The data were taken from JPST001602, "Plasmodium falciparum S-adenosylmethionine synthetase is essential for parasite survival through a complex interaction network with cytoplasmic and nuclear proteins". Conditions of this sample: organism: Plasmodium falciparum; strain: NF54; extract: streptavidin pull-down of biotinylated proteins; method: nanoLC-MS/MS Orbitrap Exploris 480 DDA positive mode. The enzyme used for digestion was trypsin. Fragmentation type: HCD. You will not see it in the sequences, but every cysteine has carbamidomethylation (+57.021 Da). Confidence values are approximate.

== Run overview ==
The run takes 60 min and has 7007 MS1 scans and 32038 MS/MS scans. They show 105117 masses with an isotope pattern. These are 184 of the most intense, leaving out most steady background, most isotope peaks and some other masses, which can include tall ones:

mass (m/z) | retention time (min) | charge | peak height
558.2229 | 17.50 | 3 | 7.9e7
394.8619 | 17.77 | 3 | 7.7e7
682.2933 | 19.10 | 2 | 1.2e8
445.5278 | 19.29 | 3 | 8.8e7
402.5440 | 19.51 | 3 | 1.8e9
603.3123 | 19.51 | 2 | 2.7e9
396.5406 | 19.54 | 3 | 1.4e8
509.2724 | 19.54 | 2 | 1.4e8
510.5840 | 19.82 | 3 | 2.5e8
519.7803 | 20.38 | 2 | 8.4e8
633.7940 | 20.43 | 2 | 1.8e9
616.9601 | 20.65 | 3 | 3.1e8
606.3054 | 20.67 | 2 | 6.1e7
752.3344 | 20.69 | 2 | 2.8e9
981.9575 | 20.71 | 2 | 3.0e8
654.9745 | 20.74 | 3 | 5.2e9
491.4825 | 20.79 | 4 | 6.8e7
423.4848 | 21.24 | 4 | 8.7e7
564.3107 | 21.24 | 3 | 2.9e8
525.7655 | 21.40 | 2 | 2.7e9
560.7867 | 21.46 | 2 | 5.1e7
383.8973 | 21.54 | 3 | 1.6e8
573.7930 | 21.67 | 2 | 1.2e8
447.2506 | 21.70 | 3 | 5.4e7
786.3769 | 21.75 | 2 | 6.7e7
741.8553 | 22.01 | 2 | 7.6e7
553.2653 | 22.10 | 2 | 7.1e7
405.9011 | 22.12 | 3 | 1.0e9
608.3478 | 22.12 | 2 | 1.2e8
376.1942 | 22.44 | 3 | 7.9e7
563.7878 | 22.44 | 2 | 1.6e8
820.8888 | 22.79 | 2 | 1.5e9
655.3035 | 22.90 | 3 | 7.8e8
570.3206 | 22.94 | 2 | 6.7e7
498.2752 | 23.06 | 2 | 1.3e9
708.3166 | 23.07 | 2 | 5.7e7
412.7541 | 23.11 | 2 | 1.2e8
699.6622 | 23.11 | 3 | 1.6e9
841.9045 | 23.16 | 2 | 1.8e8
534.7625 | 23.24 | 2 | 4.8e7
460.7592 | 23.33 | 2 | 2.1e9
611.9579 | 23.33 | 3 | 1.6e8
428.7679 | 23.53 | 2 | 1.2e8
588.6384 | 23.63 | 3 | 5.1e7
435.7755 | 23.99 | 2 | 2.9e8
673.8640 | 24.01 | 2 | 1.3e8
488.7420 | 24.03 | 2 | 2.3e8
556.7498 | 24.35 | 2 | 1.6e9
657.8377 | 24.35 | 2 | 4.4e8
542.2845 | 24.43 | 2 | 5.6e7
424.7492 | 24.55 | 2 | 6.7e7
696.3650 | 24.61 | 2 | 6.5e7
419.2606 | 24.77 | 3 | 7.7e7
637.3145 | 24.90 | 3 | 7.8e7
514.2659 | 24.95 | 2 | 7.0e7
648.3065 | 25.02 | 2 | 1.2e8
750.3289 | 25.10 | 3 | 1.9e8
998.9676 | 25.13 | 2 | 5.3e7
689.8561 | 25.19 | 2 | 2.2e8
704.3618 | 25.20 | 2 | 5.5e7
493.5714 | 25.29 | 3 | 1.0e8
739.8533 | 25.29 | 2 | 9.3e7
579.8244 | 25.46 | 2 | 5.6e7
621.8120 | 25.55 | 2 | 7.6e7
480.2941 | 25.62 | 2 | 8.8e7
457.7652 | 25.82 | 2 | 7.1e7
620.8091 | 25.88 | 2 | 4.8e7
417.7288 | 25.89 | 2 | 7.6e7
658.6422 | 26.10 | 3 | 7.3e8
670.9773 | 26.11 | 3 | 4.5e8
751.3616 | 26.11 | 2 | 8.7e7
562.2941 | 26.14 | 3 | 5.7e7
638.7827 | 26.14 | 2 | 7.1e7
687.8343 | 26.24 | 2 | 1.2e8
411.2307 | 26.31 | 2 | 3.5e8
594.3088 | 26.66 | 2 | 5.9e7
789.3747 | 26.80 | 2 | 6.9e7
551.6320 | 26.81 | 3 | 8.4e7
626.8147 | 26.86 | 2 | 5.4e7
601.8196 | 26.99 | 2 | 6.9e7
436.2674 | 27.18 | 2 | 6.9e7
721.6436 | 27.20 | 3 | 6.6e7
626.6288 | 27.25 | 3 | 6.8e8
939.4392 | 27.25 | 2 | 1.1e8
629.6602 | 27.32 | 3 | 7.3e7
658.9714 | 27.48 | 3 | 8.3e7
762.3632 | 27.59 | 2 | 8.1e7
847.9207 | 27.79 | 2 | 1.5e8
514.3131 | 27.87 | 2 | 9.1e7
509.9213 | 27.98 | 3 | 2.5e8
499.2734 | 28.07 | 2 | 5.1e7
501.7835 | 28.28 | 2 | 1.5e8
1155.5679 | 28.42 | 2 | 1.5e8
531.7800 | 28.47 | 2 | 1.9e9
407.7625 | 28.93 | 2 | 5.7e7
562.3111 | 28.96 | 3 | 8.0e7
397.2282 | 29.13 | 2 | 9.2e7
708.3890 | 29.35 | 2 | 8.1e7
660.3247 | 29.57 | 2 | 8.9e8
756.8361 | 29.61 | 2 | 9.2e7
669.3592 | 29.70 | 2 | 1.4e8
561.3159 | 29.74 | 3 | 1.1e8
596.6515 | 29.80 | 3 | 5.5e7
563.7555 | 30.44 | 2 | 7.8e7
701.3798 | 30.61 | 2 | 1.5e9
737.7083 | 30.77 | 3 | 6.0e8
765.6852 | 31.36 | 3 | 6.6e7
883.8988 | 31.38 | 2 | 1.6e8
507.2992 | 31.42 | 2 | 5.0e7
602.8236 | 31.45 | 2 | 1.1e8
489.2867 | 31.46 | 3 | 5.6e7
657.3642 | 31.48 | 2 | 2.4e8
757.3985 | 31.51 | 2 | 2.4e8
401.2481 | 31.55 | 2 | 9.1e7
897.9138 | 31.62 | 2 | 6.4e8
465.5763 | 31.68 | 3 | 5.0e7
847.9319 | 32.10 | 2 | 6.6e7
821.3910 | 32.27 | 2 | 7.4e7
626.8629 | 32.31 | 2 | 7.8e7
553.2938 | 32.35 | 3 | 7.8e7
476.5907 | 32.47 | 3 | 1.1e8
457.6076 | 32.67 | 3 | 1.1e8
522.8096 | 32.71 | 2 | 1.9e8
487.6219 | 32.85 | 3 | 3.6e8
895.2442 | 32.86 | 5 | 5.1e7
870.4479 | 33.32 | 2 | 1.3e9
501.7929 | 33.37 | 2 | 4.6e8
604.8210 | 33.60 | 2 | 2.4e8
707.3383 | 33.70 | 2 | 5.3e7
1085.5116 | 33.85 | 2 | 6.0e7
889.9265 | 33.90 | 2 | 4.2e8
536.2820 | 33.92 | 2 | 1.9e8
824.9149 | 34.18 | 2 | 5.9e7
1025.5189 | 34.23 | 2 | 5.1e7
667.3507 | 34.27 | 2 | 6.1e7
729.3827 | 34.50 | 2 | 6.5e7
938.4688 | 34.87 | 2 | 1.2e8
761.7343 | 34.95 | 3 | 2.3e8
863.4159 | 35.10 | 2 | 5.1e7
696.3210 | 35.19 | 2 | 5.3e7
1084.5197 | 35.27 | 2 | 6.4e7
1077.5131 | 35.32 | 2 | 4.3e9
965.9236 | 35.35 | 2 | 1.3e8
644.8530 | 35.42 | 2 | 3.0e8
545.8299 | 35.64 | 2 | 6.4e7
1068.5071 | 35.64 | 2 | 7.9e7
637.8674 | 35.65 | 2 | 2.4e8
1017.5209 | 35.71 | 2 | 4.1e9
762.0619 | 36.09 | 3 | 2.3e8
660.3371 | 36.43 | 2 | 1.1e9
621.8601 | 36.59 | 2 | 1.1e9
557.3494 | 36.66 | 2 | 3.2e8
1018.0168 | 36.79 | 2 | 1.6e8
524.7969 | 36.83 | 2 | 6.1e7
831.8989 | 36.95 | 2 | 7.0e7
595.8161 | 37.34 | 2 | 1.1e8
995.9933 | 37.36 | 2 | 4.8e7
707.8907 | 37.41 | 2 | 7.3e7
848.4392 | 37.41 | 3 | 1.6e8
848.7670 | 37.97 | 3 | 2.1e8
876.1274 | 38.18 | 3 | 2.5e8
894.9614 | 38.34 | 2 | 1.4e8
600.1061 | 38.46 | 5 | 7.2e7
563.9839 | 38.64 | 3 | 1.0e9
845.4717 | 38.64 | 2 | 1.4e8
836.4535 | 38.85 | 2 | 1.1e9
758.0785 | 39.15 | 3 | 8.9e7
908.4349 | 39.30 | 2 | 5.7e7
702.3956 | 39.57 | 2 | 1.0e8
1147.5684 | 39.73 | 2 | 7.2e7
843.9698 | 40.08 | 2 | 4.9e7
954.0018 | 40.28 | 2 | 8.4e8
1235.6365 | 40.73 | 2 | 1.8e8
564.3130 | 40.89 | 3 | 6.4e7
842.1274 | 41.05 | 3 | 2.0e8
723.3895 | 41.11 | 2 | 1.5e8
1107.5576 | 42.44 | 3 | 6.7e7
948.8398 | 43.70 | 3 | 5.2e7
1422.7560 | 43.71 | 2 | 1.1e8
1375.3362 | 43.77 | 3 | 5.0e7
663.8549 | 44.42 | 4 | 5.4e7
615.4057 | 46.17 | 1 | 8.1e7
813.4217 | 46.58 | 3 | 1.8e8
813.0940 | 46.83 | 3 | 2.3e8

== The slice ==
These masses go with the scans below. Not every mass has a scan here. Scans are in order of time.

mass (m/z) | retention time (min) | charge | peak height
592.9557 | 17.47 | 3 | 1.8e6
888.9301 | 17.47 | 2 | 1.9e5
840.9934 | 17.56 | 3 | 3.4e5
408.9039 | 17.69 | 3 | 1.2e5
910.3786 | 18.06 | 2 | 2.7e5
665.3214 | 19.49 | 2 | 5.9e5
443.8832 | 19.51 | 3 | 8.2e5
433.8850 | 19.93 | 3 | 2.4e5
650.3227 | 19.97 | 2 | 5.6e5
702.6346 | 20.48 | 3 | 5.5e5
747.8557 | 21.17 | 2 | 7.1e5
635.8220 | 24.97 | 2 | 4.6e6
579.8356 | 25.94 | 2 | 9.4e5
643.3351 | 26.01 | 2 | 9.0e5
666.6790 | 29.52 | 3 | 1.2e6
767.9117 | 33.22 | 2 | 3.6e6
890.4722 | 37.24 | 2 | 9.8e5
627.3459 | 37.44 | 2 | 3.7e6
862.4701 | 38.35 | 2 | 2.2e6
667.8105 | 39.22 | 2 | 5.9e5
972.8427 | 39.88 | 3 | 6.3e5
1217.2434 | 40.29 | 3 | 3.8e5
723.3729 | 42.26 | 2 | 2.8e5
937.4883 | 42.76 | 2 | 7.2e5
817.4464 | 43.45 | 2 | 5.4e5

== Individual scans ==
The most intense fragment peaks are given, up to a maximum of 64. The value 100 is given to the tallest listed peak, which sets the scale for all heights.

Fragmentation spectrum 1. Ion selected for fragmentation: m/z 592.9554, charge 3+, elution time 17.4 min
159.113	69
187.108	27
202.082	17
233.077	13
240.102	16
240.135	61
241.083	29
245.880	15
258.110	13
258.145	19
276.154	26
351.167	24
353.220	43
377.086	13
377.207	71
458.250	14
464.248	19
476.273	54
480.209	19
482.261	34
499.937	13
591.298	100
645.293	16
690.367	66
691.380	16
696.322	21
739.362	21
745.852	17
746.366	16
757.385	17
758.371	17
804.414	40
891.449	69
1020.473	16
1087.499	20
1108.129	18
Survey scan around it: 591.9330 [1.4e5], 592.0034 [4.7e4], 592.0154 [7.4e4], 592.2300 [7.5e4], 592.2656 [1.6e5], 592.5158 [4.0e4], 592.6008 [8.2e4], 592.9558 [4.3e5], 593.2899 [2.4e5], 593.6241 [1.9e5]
What each peak is: 202.082 (int SN), 240.135 (b2-H2O), 258.110 (int EQ), 258.145 (b2), 276.154 (y2), 353.220 (b3-H2O), 377.207 (y3), 476.273 (y4), 482.261 (b4-H2O), 591.298 (y5), 690.367 (y6), 739.362 (b6-H2O), 757.385 (b6), 804.414 (y7), 891.449 (y8), 1020.473 (y9), 1087.499 (b9)
Sequence: EKIEQEESNVDVTEK (very high, 99%)

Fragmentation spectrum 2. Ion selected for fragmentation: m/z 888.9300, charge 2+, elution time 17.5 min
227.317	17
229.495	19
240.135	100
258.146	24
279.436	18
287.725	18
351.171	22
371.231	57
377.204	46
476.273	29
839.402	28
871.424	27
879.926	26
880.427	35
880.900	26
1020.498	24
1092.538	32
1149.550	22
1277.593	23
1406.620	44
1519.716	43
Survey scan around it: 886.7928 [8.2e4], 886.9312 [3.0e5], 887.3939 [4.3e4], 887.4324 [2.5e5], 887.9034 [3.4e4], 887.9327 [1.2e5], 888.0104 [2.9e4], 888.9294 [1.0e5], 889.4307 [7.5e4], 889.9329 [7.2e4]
The same neutral mass as scan 1, in a different charge state and at about the same time. The peaks in common include scan 1's b2, y3 and y4.
What each peak is: 240.135 (b2-H2O), 258.146 (b2), 371.231 (b3), 377.204 (y3), 476.273 (y4), 879.926 (precursor-H2O^2), 880.427 (precursor-NH3^2), 1020.498 (y9), 1277.593 (y11), 1519.716 (y13)
Sequence: EKIEQEESNVDVTEK (high, 90%)

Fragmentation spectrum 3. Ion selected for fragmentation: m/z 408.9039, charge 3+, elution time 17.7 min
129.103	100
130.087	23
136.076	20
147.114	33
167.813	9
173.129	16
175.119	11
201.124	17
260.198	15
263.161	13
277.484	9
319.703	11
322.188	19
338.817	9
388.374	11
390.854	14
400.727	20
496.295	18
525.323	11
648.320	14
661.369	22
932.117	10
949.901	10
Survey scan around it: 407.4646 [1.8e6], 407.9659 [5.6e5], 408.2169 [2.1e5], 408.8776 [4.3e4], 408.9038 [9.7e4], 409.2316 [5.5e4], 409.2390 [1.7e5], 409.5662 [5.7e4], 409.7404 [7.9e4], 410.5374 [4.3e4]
What each peak is: 129.103 (y1-H2O), 130.087 (y1-NH3), 147.114 (y1), 260.198 (y2), 263.161 (y4^2), 319.703 (y5^2), 525.323 (y4)
Sequence: KIETDIHQIK (high, 90%)

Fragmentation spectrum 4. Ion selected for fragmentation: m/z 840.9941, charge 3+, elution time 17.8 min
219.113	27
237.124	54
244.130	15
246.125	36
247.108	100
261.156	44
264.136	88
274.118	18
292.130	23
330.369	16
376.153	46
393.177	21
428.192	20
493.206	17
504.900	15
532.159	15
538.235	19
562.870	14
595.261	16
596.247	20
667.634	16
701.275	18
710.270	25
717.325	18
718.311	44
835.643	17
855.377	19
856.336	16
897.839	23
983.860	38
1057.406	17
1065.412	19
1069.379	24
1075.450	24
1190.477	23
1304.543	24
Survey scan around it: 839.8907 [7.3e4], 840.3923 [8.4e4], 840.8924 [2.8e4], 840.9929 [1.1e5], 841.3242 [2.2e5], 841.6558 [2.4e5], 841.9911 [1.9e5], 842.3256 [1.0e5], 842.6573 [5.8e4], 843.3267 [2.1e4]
What each peak is: 244.130 (y2-NH3), 261.156 (y2), 264.136 (a2), 274.118 (b2-H2O), 292.130 (b2), 376.153 (b3-NH3), 393.177 (b3), 428.192 (y7^2), 538.235 (y9^2), 595.261 (y10^2), 701.275 (y6-NH3), 710.270 (b6-H2O), 718.311 (y6), 855.377 (y7), 1069.379 (b9-H2O), 1075.450 (y9)
Sequence: QYTYGDEDDMNNGYHNNNN(deam)NK (moderate, 70%) / QYTYGDEDDMNNGYHN(deam)NNNNK (very low, 5%) / QYTYGDEDDMNNGYHNN(deam)NNNK (very low, 5%)
Localization is not certain.

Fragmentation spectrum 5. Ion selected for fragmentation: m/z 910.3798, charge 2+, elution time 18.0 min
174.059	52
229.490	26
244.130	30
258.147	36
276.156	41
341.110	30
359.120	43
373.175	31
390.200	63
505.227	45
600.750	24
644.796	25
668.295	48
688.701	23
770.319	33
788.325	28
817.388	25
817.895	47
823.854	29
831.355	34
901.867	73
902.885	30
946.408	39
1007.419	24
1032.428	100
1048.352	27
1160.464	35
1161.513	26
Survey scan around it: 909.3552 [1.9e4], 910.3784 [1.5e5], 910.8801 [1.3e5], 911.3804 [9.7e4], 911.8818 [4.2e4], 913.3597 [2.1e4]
What each peak is: 174.059 (b1), 244.130 (int DK), 258.147 (y2-H2O), 276.156 (y2), 341.110 (int END-H2O), 359.120 (int END), 373.175 (y3-NH3), 390.200 (y3), 505.227 (y4), 644.796 (y10^2), 668.295 (y5), 770.319 (b6-H2O), 788.325 (b6), 823.854 (y13^2), 831.355 (y6), 901.867 (precursor-NH3^2), 1032.428 (y8)
Sequence: (ac)-MENDKQSNYYDNEK (very high, 99%)

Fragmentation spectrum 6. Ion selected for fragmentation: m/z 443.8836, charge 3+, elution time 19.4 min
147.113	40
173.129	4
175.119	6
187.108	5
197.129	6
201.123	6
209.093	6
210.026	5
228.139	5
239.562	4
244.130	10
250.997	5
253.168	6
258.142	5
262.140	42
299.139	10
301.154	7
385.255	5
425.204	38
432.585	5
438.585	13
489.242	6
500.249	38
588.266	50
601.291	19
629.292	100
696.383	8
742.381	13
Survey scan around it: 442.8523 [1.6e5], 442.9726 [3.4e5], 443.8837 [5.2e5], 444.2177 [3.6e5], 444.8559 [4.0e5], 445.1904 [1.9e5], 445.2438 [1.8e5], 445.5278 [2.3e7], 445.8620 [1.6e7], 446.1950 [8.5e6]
What each peak is: 147.113 (y1), 244.130 (y2-H2O), 253.168 (b2-NH3), 262.140 (y2), 425.204 (y3), 500.249 (b4), 588.266 (y4), 601.291 (a5), 629.292 (b5), 742.381 (b6)
Sequence: IRDDEIYYDK (very high, 99%)

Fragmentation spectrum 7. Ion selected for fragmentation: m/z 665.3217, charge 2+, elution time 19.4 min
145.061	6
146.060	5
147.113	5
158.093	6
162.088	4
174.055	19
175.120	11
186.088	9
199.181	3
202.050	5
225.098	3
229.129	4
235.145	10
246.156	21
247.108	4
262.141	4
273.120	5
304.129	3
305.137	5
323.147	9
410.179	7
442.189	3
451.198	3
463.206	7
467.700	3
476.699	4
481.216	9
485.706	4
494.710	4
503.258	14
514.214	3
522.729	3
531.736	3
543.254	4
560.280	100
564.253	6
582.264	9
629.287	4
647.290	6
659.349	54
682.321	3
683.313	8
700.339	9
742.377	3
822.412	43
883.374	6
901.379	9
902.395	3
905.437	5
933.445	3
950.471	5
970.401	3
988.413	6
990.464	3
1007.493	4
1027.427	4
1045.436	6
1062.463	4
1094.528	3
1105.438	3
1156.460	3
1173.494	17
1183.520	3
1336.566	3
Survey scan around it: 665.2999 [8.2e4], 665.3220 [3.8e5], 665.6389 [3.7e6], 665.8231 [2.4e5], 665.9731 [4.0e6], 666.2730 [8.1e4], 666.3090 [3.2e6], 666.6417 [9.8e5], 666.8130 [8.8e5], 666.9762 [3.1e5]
Same neutral mass as scan 6, in a different charge state and at about the same time. Recurring here: that scan's b5, b6, y1 and y2.
What each peak is: 147.113 (y1), 262.141 (y2), 629.287 (b5), 742.377 (b6), 905.437 (b7), 1183.520 (b9)
Sequence: IRDDEIYYDK (high, 90%)

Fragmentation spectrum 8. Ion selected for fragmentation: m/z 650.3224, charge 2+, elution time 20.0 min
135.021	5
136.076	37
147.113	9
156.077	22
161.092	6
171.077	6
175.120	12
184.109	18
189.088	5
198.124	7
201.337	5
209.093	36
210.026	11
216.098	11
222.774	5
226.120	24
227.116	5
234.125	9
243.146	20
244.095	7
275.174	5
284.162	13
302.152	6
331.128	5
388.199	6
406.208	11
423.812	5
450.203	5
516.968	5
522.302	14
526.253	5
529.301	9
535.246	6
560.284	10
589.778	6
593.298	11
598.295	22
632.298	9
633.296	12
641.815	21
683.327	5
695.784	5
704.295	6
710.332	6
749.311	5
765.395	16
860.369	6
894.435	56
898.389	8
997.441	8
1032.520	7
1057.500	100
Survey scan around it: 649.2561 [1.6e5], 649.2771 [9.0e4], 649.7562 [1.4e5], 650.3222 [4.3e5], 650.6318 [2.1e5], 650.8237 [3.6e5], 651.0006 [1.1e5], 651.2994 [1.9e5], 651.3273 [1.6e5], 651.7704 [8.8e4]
What each peak is: 136.076 (immonium Y), 175.120 (y1), 216.098 (int EN-CO), 226.120 (b2-NH3), 243.146 (b2), 244.095 (int EN), 331.128 (int NES), 388.199 (b3-H2O), 406.208 (b3), 522.302 (y4), 535.246 (b4), 593.298 (y9^2), 641.815 (precursor-NH3^2), 765.395 (y6), 894.435 (y7), 1057.500 (y8)
Sequence: NKYENESFIR (very high, 99%)

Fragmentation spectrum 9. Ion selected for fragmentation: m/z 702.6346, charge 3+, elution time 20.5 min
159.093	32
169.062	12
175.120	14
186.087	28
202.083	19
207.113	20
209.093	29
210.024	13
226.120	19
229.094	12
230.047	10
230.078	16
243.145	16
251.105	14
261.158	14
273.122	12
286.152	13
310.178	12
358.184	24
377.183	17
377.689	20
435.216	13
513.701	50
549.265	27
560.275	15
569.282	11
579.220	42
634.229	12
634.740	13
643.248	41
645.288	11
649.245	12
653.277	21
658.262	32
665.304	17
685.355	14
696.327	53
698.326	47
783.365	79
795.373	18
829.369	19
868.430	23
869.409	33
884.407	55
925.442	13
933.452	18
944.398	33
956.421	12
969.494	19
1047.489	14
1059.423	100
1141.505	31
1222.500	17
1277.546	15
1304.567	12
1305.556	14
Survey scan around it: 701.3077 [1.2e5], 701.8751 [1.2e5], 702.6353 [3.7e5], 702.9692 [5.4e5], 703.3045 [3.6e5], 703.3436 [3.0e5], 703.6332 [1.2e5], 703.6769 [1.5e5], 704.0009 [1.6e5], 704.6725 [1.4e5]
What each peak is: 202.083 (b2), 358.184 (b3), 435.216 (y4), 549.265 (y5), 569.282 (b5), 653.277 (b11-H2O^2), 696.327 (y6), 698.326 (b6), 783.365 (y7), 829.369 (b7), 884.407 (y8), 944.398 (b8), 1047.489 (y9), 1059.423 (b9), 1222.500 (b10), 1277.546 (y11)
Sequence: SNRPNEMDDYTSFNNSSK (very high, 99%)

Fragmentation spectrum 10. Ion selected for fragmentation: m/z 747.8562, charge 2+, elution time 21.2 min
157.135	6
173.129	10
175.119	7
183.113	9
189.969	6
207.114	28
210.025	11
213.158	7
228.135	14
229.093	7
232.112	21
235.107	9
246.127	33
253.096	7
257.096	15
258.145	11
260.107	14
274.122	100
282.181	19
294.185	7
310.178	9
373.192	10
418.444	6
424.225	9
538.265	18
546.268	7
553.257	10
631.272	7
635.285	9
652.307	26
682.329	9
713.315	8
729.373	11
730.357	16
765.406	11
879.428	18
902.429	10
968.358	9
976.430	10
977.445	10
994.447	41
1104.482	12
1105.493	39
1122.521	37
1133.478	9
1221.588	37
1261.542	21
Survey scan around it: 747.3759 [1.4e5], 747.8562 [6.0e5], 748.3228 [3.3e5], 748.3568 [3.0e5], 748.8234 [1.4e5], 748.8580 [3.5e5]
What each peak is: 228.135 (int VQ), 229.093 (int NN), 232.112 (int CV-CO), 246.127 (a2), 260.107 (int CV), 274.122 (b2), 310.178 (y2), 373.192 (b3), 424.225 (y3), 538.265 (y4), 553.257 (y9-NH3^2), 635.285 (y5-NH3), 652.307 (y5), 879.428 (y7), 977.445 (y8-NH3), 1105.493 (y9-NH3), 1122.521 (y9), 1221.588 (y10)
Sequence: LCVQDNINNNYK (very high, 99%)

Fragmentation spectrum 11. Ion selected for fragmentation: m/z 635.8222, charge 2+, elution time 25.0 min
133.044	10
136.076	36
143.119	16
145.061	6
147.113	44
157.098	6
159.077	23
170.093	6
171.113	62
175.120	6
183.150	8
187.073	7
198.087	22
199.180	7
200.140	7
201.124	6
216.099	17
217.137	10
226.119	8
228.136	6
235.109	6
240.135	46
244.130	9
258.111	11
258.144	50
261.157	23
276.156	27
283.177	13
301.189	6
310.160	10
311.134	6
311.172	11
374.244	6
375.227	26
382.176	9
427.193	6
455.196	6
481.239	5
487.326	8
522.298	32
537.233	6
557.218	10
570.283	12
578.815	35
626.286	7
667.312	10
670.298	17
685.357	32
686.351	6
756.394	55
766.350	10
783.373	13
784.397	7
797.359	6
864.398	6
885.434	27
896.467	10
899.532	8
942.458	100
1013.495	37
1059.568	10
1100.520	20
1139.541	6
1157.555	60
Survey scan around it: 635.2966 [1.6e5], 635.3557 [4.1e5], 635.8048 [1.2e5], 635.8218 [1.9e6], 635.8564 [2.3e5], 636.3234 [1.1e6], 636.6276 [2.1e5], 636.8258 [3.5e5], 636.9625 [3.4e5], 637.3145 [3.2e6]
What each peak is: 136.076 (immonium Y), 143.119 (a2), 145.061 (int GS), 147.113 (y1), 159.077 (int SA), 171.113 (b2), 187.073 (int GE), 198.087 (int GSA-H2O), 216.099 (int GSA), 235.109 (int AY), 240.135 (b3-H2O), 258.111 (int AGE), 258.144 (b3), 276.156 (y2), 311.172 (b4-H2O), 375.227 (y3), 382.176 (int AYF), 522.298 (y4), 685.357 (y5), 756.394 (y6), 885.434 (y7), 942.458 (y8), 1013.495 (y9), 1100.520 (y10), 1139.541 (y11-H2O), 1157.555 (y11)
Sequence: LGSAGEAYFVEK (very high, 99%)

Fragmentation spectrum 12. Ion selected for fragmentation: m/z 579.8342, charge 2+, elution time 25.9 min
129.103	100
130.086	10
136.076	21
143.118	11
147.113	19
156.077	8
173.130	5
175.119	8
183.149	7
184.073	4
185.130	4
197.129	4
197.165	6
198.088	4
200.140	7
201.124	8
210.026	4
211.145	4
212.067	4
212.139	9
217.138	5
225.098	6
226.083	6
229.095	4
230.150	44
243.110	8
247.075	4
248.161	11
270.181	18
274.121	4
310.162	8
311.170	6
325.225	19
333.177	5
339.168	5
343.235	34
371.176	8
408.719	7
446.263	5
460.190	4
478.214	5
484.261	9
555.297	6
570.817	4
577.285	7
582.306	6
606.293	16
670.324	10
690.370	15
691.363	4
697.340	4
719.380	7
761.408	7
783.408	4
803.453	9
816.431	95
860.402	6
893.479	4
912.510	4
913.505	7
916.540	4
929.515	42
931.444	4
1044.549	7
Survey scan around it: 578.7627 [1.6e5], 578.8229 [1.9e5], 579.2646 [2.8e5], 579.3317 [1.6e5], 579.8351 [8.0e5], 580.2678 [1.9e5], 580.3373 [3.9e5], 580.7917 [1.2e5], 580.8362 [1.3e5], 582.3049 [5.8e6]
What each peak is: 129.103 (y1-H2O), 130.086 (y1-NH3), 147.113 (y1), 183.149 (int LP-CO), 185.130 (int LA), 211.145 (int LP), 212.139 (b2-H2O), 230.150 (b2), 274.121 (int IC), 325.225 (b3-H2O), 333.177 (y3), 343.235 (b3), 371.176 (int PIC), 408.719 (y7^2), 446.263 (y4), 460.190 (int CLAD), 484.261 (int LPIC), 555.297 (int PICLA), 606.293 (y5), 670.324 (int PICLAD), 719.380 (y6), 816.431 (y7), 929.515 (y8)
Sequence: TKLPICLADK (very high, 99%)

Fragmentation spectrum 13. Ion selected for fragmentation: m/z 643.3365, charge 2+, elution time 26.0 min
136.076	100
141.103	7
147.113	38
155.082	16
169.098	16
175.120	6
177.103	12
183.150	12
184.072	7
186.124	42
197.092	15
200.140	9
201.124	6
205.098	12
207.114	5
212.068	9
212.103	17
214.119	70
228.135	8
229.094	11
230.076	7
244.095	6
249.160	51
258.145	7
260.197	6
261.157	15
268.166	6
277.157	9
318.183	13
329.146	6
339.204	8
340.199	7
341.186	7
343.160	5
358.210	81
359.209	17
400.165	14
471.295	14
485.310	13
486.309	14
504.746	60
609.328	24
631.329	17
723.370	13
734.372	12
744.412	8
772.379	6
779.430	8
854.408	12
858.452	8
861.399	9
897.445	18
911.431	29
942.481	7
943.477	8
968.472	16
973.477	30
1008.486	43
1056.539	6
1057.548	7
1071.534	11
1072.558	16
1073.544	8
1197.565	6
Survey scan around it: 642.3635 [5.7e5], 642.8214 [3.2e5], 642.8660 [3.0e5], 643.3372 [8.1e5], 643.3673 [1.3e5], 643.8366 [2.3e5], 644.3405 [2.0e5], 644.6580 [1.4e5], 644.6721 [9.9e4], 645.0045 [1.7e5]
What each peak is: 147.113 (y1), 186.124 (a2), 197.092 (b2-NH3), 214.119 (b2), 261.157 (y2), 329.146 (int NVD), 340.199 (y3-H2O), 341.186 (y3-NH3), 343.160 (int DNI), 358.210 (y3), 471.295 (y4), 631.329 (y5), 744.412 (y6), 858.452 (y7), 911.431 (b8-NH3), 973.477 (y8), 1008.486 (b9-NH3), 1072.558 (y9)
Sequence: VNVDNICIPNK (very high, 99%)

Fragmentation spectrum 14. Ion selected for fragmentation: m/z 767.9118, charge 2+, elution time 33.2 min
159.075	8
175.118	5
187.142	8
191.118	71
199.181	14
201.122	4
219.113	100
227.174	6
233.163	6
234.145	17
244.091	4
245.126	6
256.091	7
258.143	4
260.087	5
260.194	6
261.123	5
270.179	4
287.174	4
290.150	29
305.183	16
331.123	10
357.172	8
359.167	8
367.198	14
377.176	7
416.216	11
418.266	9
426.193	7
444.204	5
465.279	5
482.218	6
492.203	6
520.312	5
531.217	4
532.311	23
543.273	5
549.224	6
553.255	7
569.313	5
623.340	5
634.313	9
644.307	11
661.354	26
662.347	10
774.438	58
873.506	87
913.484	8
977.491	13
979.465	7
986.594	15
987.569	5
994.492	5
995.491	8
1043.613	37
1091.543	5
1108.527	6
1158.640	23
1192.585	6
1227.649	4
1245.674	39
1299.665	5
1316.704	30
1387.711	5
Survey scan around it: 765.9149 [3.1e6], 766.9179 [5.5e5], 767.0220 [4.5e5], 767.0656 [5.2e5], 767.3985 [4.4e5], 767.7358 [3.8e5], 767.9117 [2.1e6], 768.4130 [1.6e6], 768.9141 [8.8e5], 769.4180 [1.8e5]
What each peak is: 159.075 (int AS), 191.118 (a2), 219.113 (b2), 234.145 (y2), 244.091 (int EN), 260.087 (int SDG), 287.174 (y3-H2O), 290.150 (b3), 305.183 (y3), 331.123 (int ASDG), 418.266 (y4), 531.217 (b6-H2O), 532.311 (y5), 623.340 (y12^2), 644.307 (b7-H2O), 661.354 (y6), 774.438 (y7), 873.506 (y8), 986.594 (y9), 1043.613 (y10), 1158.640 (y11), 1245.674 (y12), 1316.704 (y13)
Sequence: FAASDGIVLENLASK (very high, 99%)

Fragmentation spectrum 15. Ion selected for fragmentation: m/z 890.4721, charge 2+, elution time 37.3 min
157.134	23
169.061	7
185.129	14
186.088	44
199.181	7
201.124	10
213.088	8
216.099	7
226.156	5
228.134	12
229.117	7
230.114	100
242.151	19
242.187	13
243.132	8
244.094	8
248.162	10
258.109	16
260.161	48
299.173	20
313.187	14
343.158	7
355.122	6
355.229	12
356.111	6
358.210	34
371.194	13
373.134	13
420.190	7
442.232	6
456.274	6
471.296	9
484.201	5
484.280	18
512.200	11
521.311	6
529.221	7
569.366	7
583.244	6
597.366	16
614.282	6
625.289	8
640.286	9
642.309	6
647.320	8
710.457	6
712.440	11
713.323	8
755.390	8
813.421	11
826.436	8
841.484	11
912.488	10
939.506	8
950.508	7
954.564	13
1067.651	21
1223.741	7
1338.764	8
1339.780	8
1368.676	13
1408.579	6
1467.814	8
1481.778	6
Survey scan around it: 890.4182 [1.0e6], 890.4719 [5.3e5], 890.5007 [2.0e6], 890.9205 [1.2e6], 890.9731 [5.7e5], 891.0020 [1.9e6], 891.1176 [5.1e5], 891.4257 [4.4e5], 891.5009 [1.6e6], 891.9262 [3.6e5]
What each peak is: 169.061 (b2-NH3), 186.088 (b2), 242.187 (y2-H2O), 299.173 (b3), 521.311 (y4), 813.421 (y6), 912.488 (y7), 950.508 (b9-NH3), 1368.676 (y11), 1481.778 (y12)
Sequence: ANIINDNIVYENFIK (high, 90%)

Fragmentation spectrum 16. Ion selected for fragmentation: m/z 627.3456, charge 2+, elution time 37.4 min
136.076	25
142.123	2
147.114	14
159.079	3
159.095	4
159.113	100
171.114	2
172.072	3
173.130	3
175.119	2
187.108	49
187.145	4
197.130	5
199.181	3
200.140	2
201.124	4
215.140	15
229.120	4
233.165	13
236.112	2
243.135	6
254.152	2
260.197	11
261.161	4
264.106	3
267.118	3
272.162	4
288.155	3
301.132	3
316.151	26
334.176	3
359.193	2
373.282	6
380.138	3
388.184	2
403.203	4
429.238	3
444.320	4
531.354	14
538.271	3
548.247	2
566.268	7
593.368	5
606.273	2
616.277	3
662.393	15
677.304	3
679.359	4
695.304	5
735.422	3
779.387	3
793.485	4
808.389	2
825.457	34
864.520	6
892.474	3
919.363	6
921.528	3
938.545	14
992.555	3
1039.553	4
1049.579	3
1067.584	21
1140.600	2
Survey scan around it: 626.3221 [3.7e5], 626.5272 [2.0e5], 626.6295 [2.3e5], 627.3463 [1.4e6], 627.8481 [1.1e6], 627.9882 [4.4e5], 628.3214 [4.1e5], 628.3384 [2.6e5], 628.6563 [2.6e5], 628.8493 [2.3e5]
What each peak is: 136.076 (immonium Y), 147.114 (y1), 159.079 (int SA), 159.113 (a2), 187.108 (b2), 201.124 (int VE-CO), 215.140 (int EI-CO), 229.120 (int VE), 243.135 (int EI), 254.152 (int SAL-H2O), 260.197 (y2), 272.162 (int SAL), 288.155 (a3), 316.151 (b3), 373.282 (y3), 403.203 (int MSAL), 429.238 (b4), 444.320 (y4), 531.354 (y5), 662.393 (y6), 825.457 (y7), 938.545 (y8), 1049.579 (y9-H2O), 1067.584 (y9)
Sequence: SVEIYMSALLK (very high, 99%)
Further peaks fit a co-eluting peptide: YHSLDMDGVASIGYLIK, 3+, precursor 627.99. Ions: 301.132 (b2), 593.368 (y5), 616.277 (b5), 793.485 (y7), 864.520 (y8), 919.363 (b8)

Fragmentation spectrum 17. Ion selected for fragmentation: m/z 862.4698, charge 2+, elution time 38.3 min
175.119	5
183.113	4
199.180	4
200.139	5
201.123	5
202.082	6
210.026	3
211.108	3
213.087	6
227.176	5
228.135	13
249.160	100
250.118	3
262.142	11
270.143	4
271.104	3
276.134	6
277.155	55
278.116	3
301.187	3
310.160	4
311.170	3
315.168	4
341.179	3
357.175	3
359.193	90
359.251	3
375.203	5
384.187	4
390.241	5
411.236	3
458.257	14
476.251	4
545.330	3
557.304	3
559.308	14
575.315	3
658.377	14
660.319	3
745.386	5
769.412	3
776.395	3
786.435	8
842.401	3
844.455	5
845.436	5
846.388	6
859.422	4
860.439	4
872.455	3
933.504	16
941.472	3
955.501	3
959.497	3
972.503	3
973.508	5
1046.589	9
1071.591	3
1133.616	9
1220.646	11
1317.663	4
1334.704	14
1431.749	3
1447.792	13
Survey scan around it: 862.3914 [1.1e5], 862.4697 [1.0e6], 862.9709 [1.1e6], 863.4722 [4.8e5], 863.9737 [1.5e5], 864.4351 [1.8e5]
What each peak is: 183.113 (int SL-H2O), 199.180 (int IL-CO), 200.139 (int LN-CO), 201.123 (int SL), 202.082 (int NS), 213.087 (int PD), 227.176 (int IL), 228.135 (int LN), 249.160 (a2), 262.142 (y2), 276.134 (int FQ), 277.155 (b2), 315.168 (int LNS), 341.179 (y3-H2O), 359.193 (y3), 375.203 (int FQV), 390.241 (b3), 458.257 (y4), 476.251 (int SLFQ), 559.308 (y5), 658.377 (y6), 769.412 (y7-NH3), 786.435 (y7), 933.504 (y8), 1046.589 (y9), 1133.616 (y10), 1220.646 (y11), 1317.663 (y12-NH3), 1334.704 (y12), 1447.792 (y13)
Sequence: YILNSSLFQVTVPDK (very high, 99%)

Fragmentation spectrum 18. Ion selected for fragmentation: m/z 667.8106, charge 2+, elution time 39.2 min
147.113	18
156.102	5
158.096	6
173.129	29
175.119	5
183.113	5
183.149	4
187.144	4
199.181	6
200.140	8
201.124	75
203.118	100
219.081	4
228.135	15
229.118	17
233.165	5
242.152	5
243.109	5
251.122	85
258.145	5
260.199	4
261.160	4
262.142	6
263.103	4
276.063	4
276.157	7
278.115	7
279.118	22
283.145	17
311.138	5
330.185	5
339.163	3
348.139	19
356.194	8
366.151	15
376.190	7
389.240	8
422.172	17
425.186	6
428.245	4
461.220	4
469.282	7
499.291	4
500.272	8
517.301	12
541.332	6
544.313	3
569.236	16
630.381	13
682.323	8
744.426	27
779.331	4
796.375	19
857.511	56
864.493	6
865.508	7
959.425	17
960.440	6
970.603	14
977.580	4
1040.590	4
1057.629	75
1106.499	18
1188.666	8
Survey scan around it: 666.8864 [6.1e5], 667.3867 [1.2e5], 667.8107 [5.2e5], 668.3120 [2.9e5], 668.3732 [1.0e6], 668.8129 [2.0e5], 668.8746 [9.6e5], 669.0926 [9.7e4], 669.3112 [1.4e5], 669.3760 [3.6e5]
What each peak is: 147.113 (y1), 201.124 (a2), 229.118 (b2), 262.142 (y2), 376.190 (b3), 422.172 (y3), 569.236 (y4), 682.323 (y5), 779.331 (y6-NH3), 796.375 (y6), 959.425 (y7), 1106.499 (y8)
Sequence: DIFYNLFCDK (very high, 99%)
Further peaks fit a co-eluting peptide: FMSILNLQLEK, 2+, precursor 668.37. Ions: 276.157 (y2), 279.118 (b2), 366.151 (b3), 389.240 (y3), 517.301 (y4), 630.381 (y5), 744.426 (y6), 857.511 (y7), 1057.629 (y9), 1188.666 (y10)

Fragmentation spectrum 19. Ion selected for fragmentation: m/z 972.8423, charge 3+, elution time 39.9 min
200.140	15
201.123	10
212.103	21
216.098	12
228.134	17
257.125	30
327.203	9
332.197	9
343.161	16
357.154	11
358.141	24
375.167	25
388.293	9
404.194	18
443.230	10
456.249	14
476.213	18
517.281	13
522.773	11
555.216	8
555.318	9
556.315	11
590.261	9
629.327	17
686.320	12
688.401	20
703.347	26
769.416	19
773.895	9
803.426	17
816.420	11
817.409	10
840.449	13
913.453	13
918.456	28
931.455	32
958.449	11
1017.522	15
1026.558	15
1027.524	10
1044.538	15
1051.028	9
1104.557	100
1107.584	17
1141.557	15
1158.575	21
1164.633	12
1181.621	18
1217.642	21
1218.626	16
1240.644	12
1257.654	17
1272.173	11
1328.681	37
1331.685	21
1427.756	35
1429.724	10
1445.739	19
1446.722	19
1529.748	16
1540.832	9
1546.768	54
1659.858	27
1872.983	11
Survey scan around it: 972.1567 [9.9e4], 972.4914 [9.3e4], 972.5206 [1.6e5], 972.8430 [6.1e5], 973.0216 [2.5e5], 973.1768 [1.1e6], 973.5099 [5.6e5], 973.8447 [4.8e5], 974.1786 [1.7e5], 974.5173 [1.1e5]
What each peak is: 200.140 (int NI-CO), 201.123 (int IS), 212.103 (b2), 216.098 (int TN), 228.134 (int NI), 327.203 (int INV), 343.161 (int DIN), 357.154 (b3-H2O), 358.141 (b3-NH3), 375.167 (b3), 388.293 (y3), 443.230 (int ITNN), 456.249 (int NILD), 476.213 (b4), 590.261 (b5), 686.320 (b6-NH3), 688.401 (y6), 703.347 (b6), 773.895 (y14^2), 803.426 (y7), 816.420 (b7), 913.453 (b8-H2O), 918.456 (y8), 931.455 (b8), 1017.522 (y9), 1027.524 (b9-NH3), 1044.538 (b9), 1051.028 (y19^2), 1104.557 (y10), 1107.584 (y20^2), 1141.557 (b10-NH3), 1158.575 (b10), 1217.642 (y11), 1240.644 (b11-NH3), 1257.654 (b11), 1331.685 (y12), 1445.739 (y13), 1529.748 (y14-NH3), 1546.768 (y14), 1659.858 (y15), 1872.983 (y17)
Sequence: NPYTNILDINVITNNISVDDNADKIK (high, 90%) / PNYTNILDINVITNNISVDDNADKIK (very low, 10%)
The peaks leave doubt about the order of one residue pair.
Further peaks fit a co-eluting peptide: GQAFIVFNNIASSTLAYK, 2+, precursor 972.52. Ions: 257.125 (b3), 404.194 (b4), 517.281 (b5), 769.416 (y7), 840.449 (y8), 1181.621 (y11), 1328.681 (y12), 1427.756 (y13), 1540.832 (y14)

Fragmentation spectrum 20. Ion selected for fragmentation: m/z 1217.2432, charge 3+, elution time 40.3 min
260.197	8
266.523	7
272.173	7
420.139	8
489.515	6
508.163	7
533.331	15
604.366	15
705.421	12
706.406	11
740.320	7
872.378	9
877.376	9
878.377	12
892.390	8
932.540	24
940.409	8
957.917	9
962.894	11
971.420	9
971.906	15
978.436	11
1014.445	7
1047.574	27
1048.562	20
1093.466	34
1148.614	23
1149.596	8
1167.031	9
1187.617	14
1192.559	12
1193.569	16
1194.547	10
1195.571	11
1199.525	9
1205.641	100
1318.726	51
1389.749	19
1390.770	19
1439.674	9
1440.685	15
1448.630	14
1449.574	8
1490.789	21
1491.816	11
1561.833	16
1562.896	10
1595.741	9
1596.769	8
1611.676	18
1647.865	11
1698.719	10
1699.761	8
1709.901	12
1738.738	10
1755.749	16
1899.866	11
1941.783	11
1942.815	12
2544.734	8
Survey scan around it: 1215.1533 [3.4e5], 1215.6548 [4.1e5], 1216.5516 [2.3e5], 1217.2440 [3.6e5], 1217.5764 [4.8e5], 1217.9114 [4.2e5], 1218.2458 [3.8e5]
What each peak is: 260.197 (y2), 533.331 (y5), 604.366 (y6), 705.421 (y7), 740.320 (b6), 877.376 (b7), 878.377 (b16^2), 932.540 (y9), 962.894 (b17-NH3^2), 971.420 (b17^2), 978.436 (b8), 1047.574 (y10), 1093.466 (b9), 1148.614 (y11), 1149.596 (y22-H2O^2), 1187.617 (y12-H2O), 1205.641 (y12), 1318.726 (y13), 1389.749 (y14), 1448.630 (b13), 1490.789 (y15), 1561.833 (y16), 1611.676 (b14), 1698.719 (b15), 1755.749 (b16), 1941.783 (b17)
Sequence: DGYQLYHTDPSGNYSGWFATAIGTN(deam)NLTASSVLK (high, 95%)

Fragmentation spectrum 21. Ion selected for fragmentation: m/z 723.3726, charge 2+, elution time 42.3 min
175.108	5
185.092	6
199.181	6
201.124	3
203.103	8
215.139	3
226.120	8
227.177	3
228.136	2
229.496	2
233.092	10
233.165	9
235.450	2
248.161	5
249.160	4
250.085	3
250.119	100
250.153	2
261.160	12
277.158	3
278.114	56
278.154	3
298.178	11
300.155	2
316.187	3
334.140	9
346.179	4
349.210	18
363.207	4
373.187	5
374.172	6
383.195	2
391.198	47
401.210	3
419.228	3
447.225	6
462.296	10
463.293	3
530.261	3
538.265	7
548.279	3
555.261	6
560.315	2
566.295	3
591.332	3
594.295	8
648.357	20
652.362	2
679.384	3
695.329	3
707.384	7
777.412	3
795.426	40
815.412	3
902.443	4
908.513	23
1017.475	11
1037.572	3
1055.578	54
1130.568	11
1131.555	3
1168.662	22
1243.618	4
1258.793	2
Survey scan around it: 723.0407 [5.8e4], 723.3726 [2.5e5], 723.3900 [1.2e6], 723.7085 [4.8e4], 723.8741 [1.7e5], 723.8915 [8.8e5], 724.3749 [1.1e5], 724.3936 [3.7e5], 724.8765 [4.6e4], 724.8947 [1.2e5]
What each peak is: 175.108 (a2), 185.092 (b2-H2O), 203.103 (b2), 298.178 (b3-H2O), 316.187 (b3), 555.261 (y4), 815.412 (y6), 902.443 (y7), 1017.475 (y8), 1130.568 (y9)
Sequence: TTILDSFINMYK (high, 90%)
Further peaks fit a co-eluting peptide: NYIFIFGEITTK, 2+, precursor 723.39. Ions: 248.161 (y2), 278.114 (b2), 349.210 (y3), 391.198 (b3), 462.296 (y4), 538.265 (b4), 591.332 (y5), 648.357 (y6), 795.426 (y7), 908.513 (y8), 1055.578 (y9), 1168.662 (y10)

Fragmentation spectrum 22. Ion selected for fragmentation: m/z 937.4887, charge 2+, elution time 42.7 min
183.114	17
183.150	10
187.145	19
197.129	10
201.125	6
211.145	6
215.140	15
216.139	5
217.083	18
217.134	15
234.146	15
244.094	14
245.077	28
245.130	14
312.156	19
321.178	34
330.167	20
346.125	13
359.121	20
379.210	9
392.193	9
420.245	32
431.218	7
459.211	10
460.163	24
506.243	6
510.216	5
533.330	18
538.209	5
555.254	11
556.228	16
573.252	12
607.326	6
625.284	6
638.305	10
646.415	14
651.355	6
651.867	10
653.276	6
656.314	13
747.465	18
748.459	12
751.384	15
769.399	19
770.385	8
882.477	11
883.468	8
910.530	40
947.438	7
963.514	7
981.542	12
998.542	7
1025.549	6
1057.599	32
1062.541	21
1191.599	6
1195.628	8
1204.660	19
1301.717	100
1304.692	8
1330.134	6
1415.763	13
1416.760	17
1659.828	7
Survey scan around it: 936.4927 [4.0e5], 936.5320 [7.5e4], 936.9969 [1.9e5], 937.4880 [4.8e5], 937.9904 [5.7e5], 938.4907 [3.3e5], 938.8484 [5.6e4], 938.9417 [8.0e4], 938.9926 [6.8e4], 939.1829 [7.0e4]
What each peak is: 187.145 (a2), 197.129 (b2-H2O), 215.140 (b2), 217.083 (int TD), 217.134 (int PF-CO), 234.146 (y2), 244.094 (int EN), 245.077 (int DE), 245.130 (int PF), 312.156 (b3-H2O), 321.178 (y3), 330.167 (b3), 346.125 (int TDE), 359.121 (int DEN), 420.245 (y4), 431.218 (a4), 459.211 (b4), 506.243 (int NPFF), 533.330 (y5), 556.228 (b5-NH3), 573.252 (b5), 646.415 (y6), 651.355 (y11^2), 653.276 (b6-NH3), 656.314 (int PFFYT), 747.465 (y7), 769.399 (int PFFYTL), 910.530 (y8), 1057.599 (y9), 1204.660 (y10), 1301.717 (y11), 1415.763 (y12), 1416.760 (y12 isotope), 1659.828 (y14)
Sequence: ITDENPFFYTLIVSSK (very high, 99%)

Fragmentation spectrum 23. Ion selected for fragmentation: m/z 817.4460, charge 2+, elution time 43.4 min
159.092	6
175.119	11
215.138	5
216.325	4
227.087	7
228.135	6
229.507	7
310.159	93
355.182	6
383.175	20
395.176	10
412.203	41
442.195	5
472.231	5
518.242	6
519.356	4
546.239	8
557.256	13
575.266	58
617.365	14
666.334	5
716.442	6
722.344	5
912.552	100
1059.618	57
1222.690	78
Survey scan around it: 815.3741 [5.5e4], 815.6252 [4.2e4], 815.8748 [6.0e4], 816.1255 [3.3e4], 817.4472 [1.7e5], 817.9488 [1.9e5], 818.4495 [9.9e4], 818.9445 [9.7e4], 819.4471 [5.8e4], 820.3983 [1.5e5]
What each peak is: 175.119 (y1), 395.176 (b2-NH3), 412.203 (b2), 518.242 (int K(bio)Y), 557.256 (b3-H2O), 575.266 (b3), 617.365 (y5), 716.442 (y6), 722.344 (b4), 912.552 (y8), 1059.618 (y9), 1222.690 (y10)
Sequence: GK(bio)YFPVVSLLER (high, 85%)

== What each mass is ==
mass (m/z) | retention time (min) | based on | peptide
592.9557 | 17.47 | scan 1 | EKIEQEESNVDVTEK
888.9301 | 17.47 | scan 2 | EKIEQEESNVDVTEK
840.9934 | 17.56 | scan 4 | QYTYGDEDDMNNGYHNNNN(deam)NK (site uncertain)
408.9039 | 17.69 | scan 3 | KIETDIHQIK
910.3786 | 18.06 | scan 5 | (ac)-MENDKQSNYYDNEK
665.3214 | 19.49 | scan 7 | IRDDEIYYDK
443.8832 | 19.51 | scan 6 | IRDDEIYYDK
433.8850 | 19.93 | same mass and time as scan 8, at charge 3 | NKYENESFIR
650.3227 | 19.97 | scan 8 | NKYENESFIR
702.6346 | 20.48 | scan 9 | SNRPNEMDDYTSFNNSSK
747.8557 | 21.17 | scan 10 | LCVQDNINNNYK
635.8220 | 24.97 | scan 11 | LGSAGEAYFVEK
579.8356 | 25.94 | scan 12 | TKLPICLADK
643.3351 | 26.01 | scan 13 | VNVDNICIPNK
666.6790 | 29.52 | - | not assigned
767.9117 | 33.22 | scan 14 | FAASDGIVLENLASK
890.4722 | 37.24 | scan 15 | ANIINDNIVYENFIK
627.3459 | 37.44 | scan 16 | SVEIYMSALLK
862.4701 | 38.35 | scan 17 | YILNSSLFQVTVPDK
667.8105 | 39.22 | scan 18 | DIFYNLFCDK
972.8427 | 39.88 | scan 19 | NPYTNILDINVITNNISVDDNADKIK
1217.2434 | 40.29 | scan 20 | DGYQLYHTDPSGNYSGWFATAIGTN(deam)NLTASSVLK
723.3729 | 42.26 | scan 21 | TTILDSFINMYK
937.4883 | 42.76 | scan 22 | ITDENPFFYTLIVSSK
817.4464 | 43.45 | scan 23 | GK(bio)YFPVVSLLER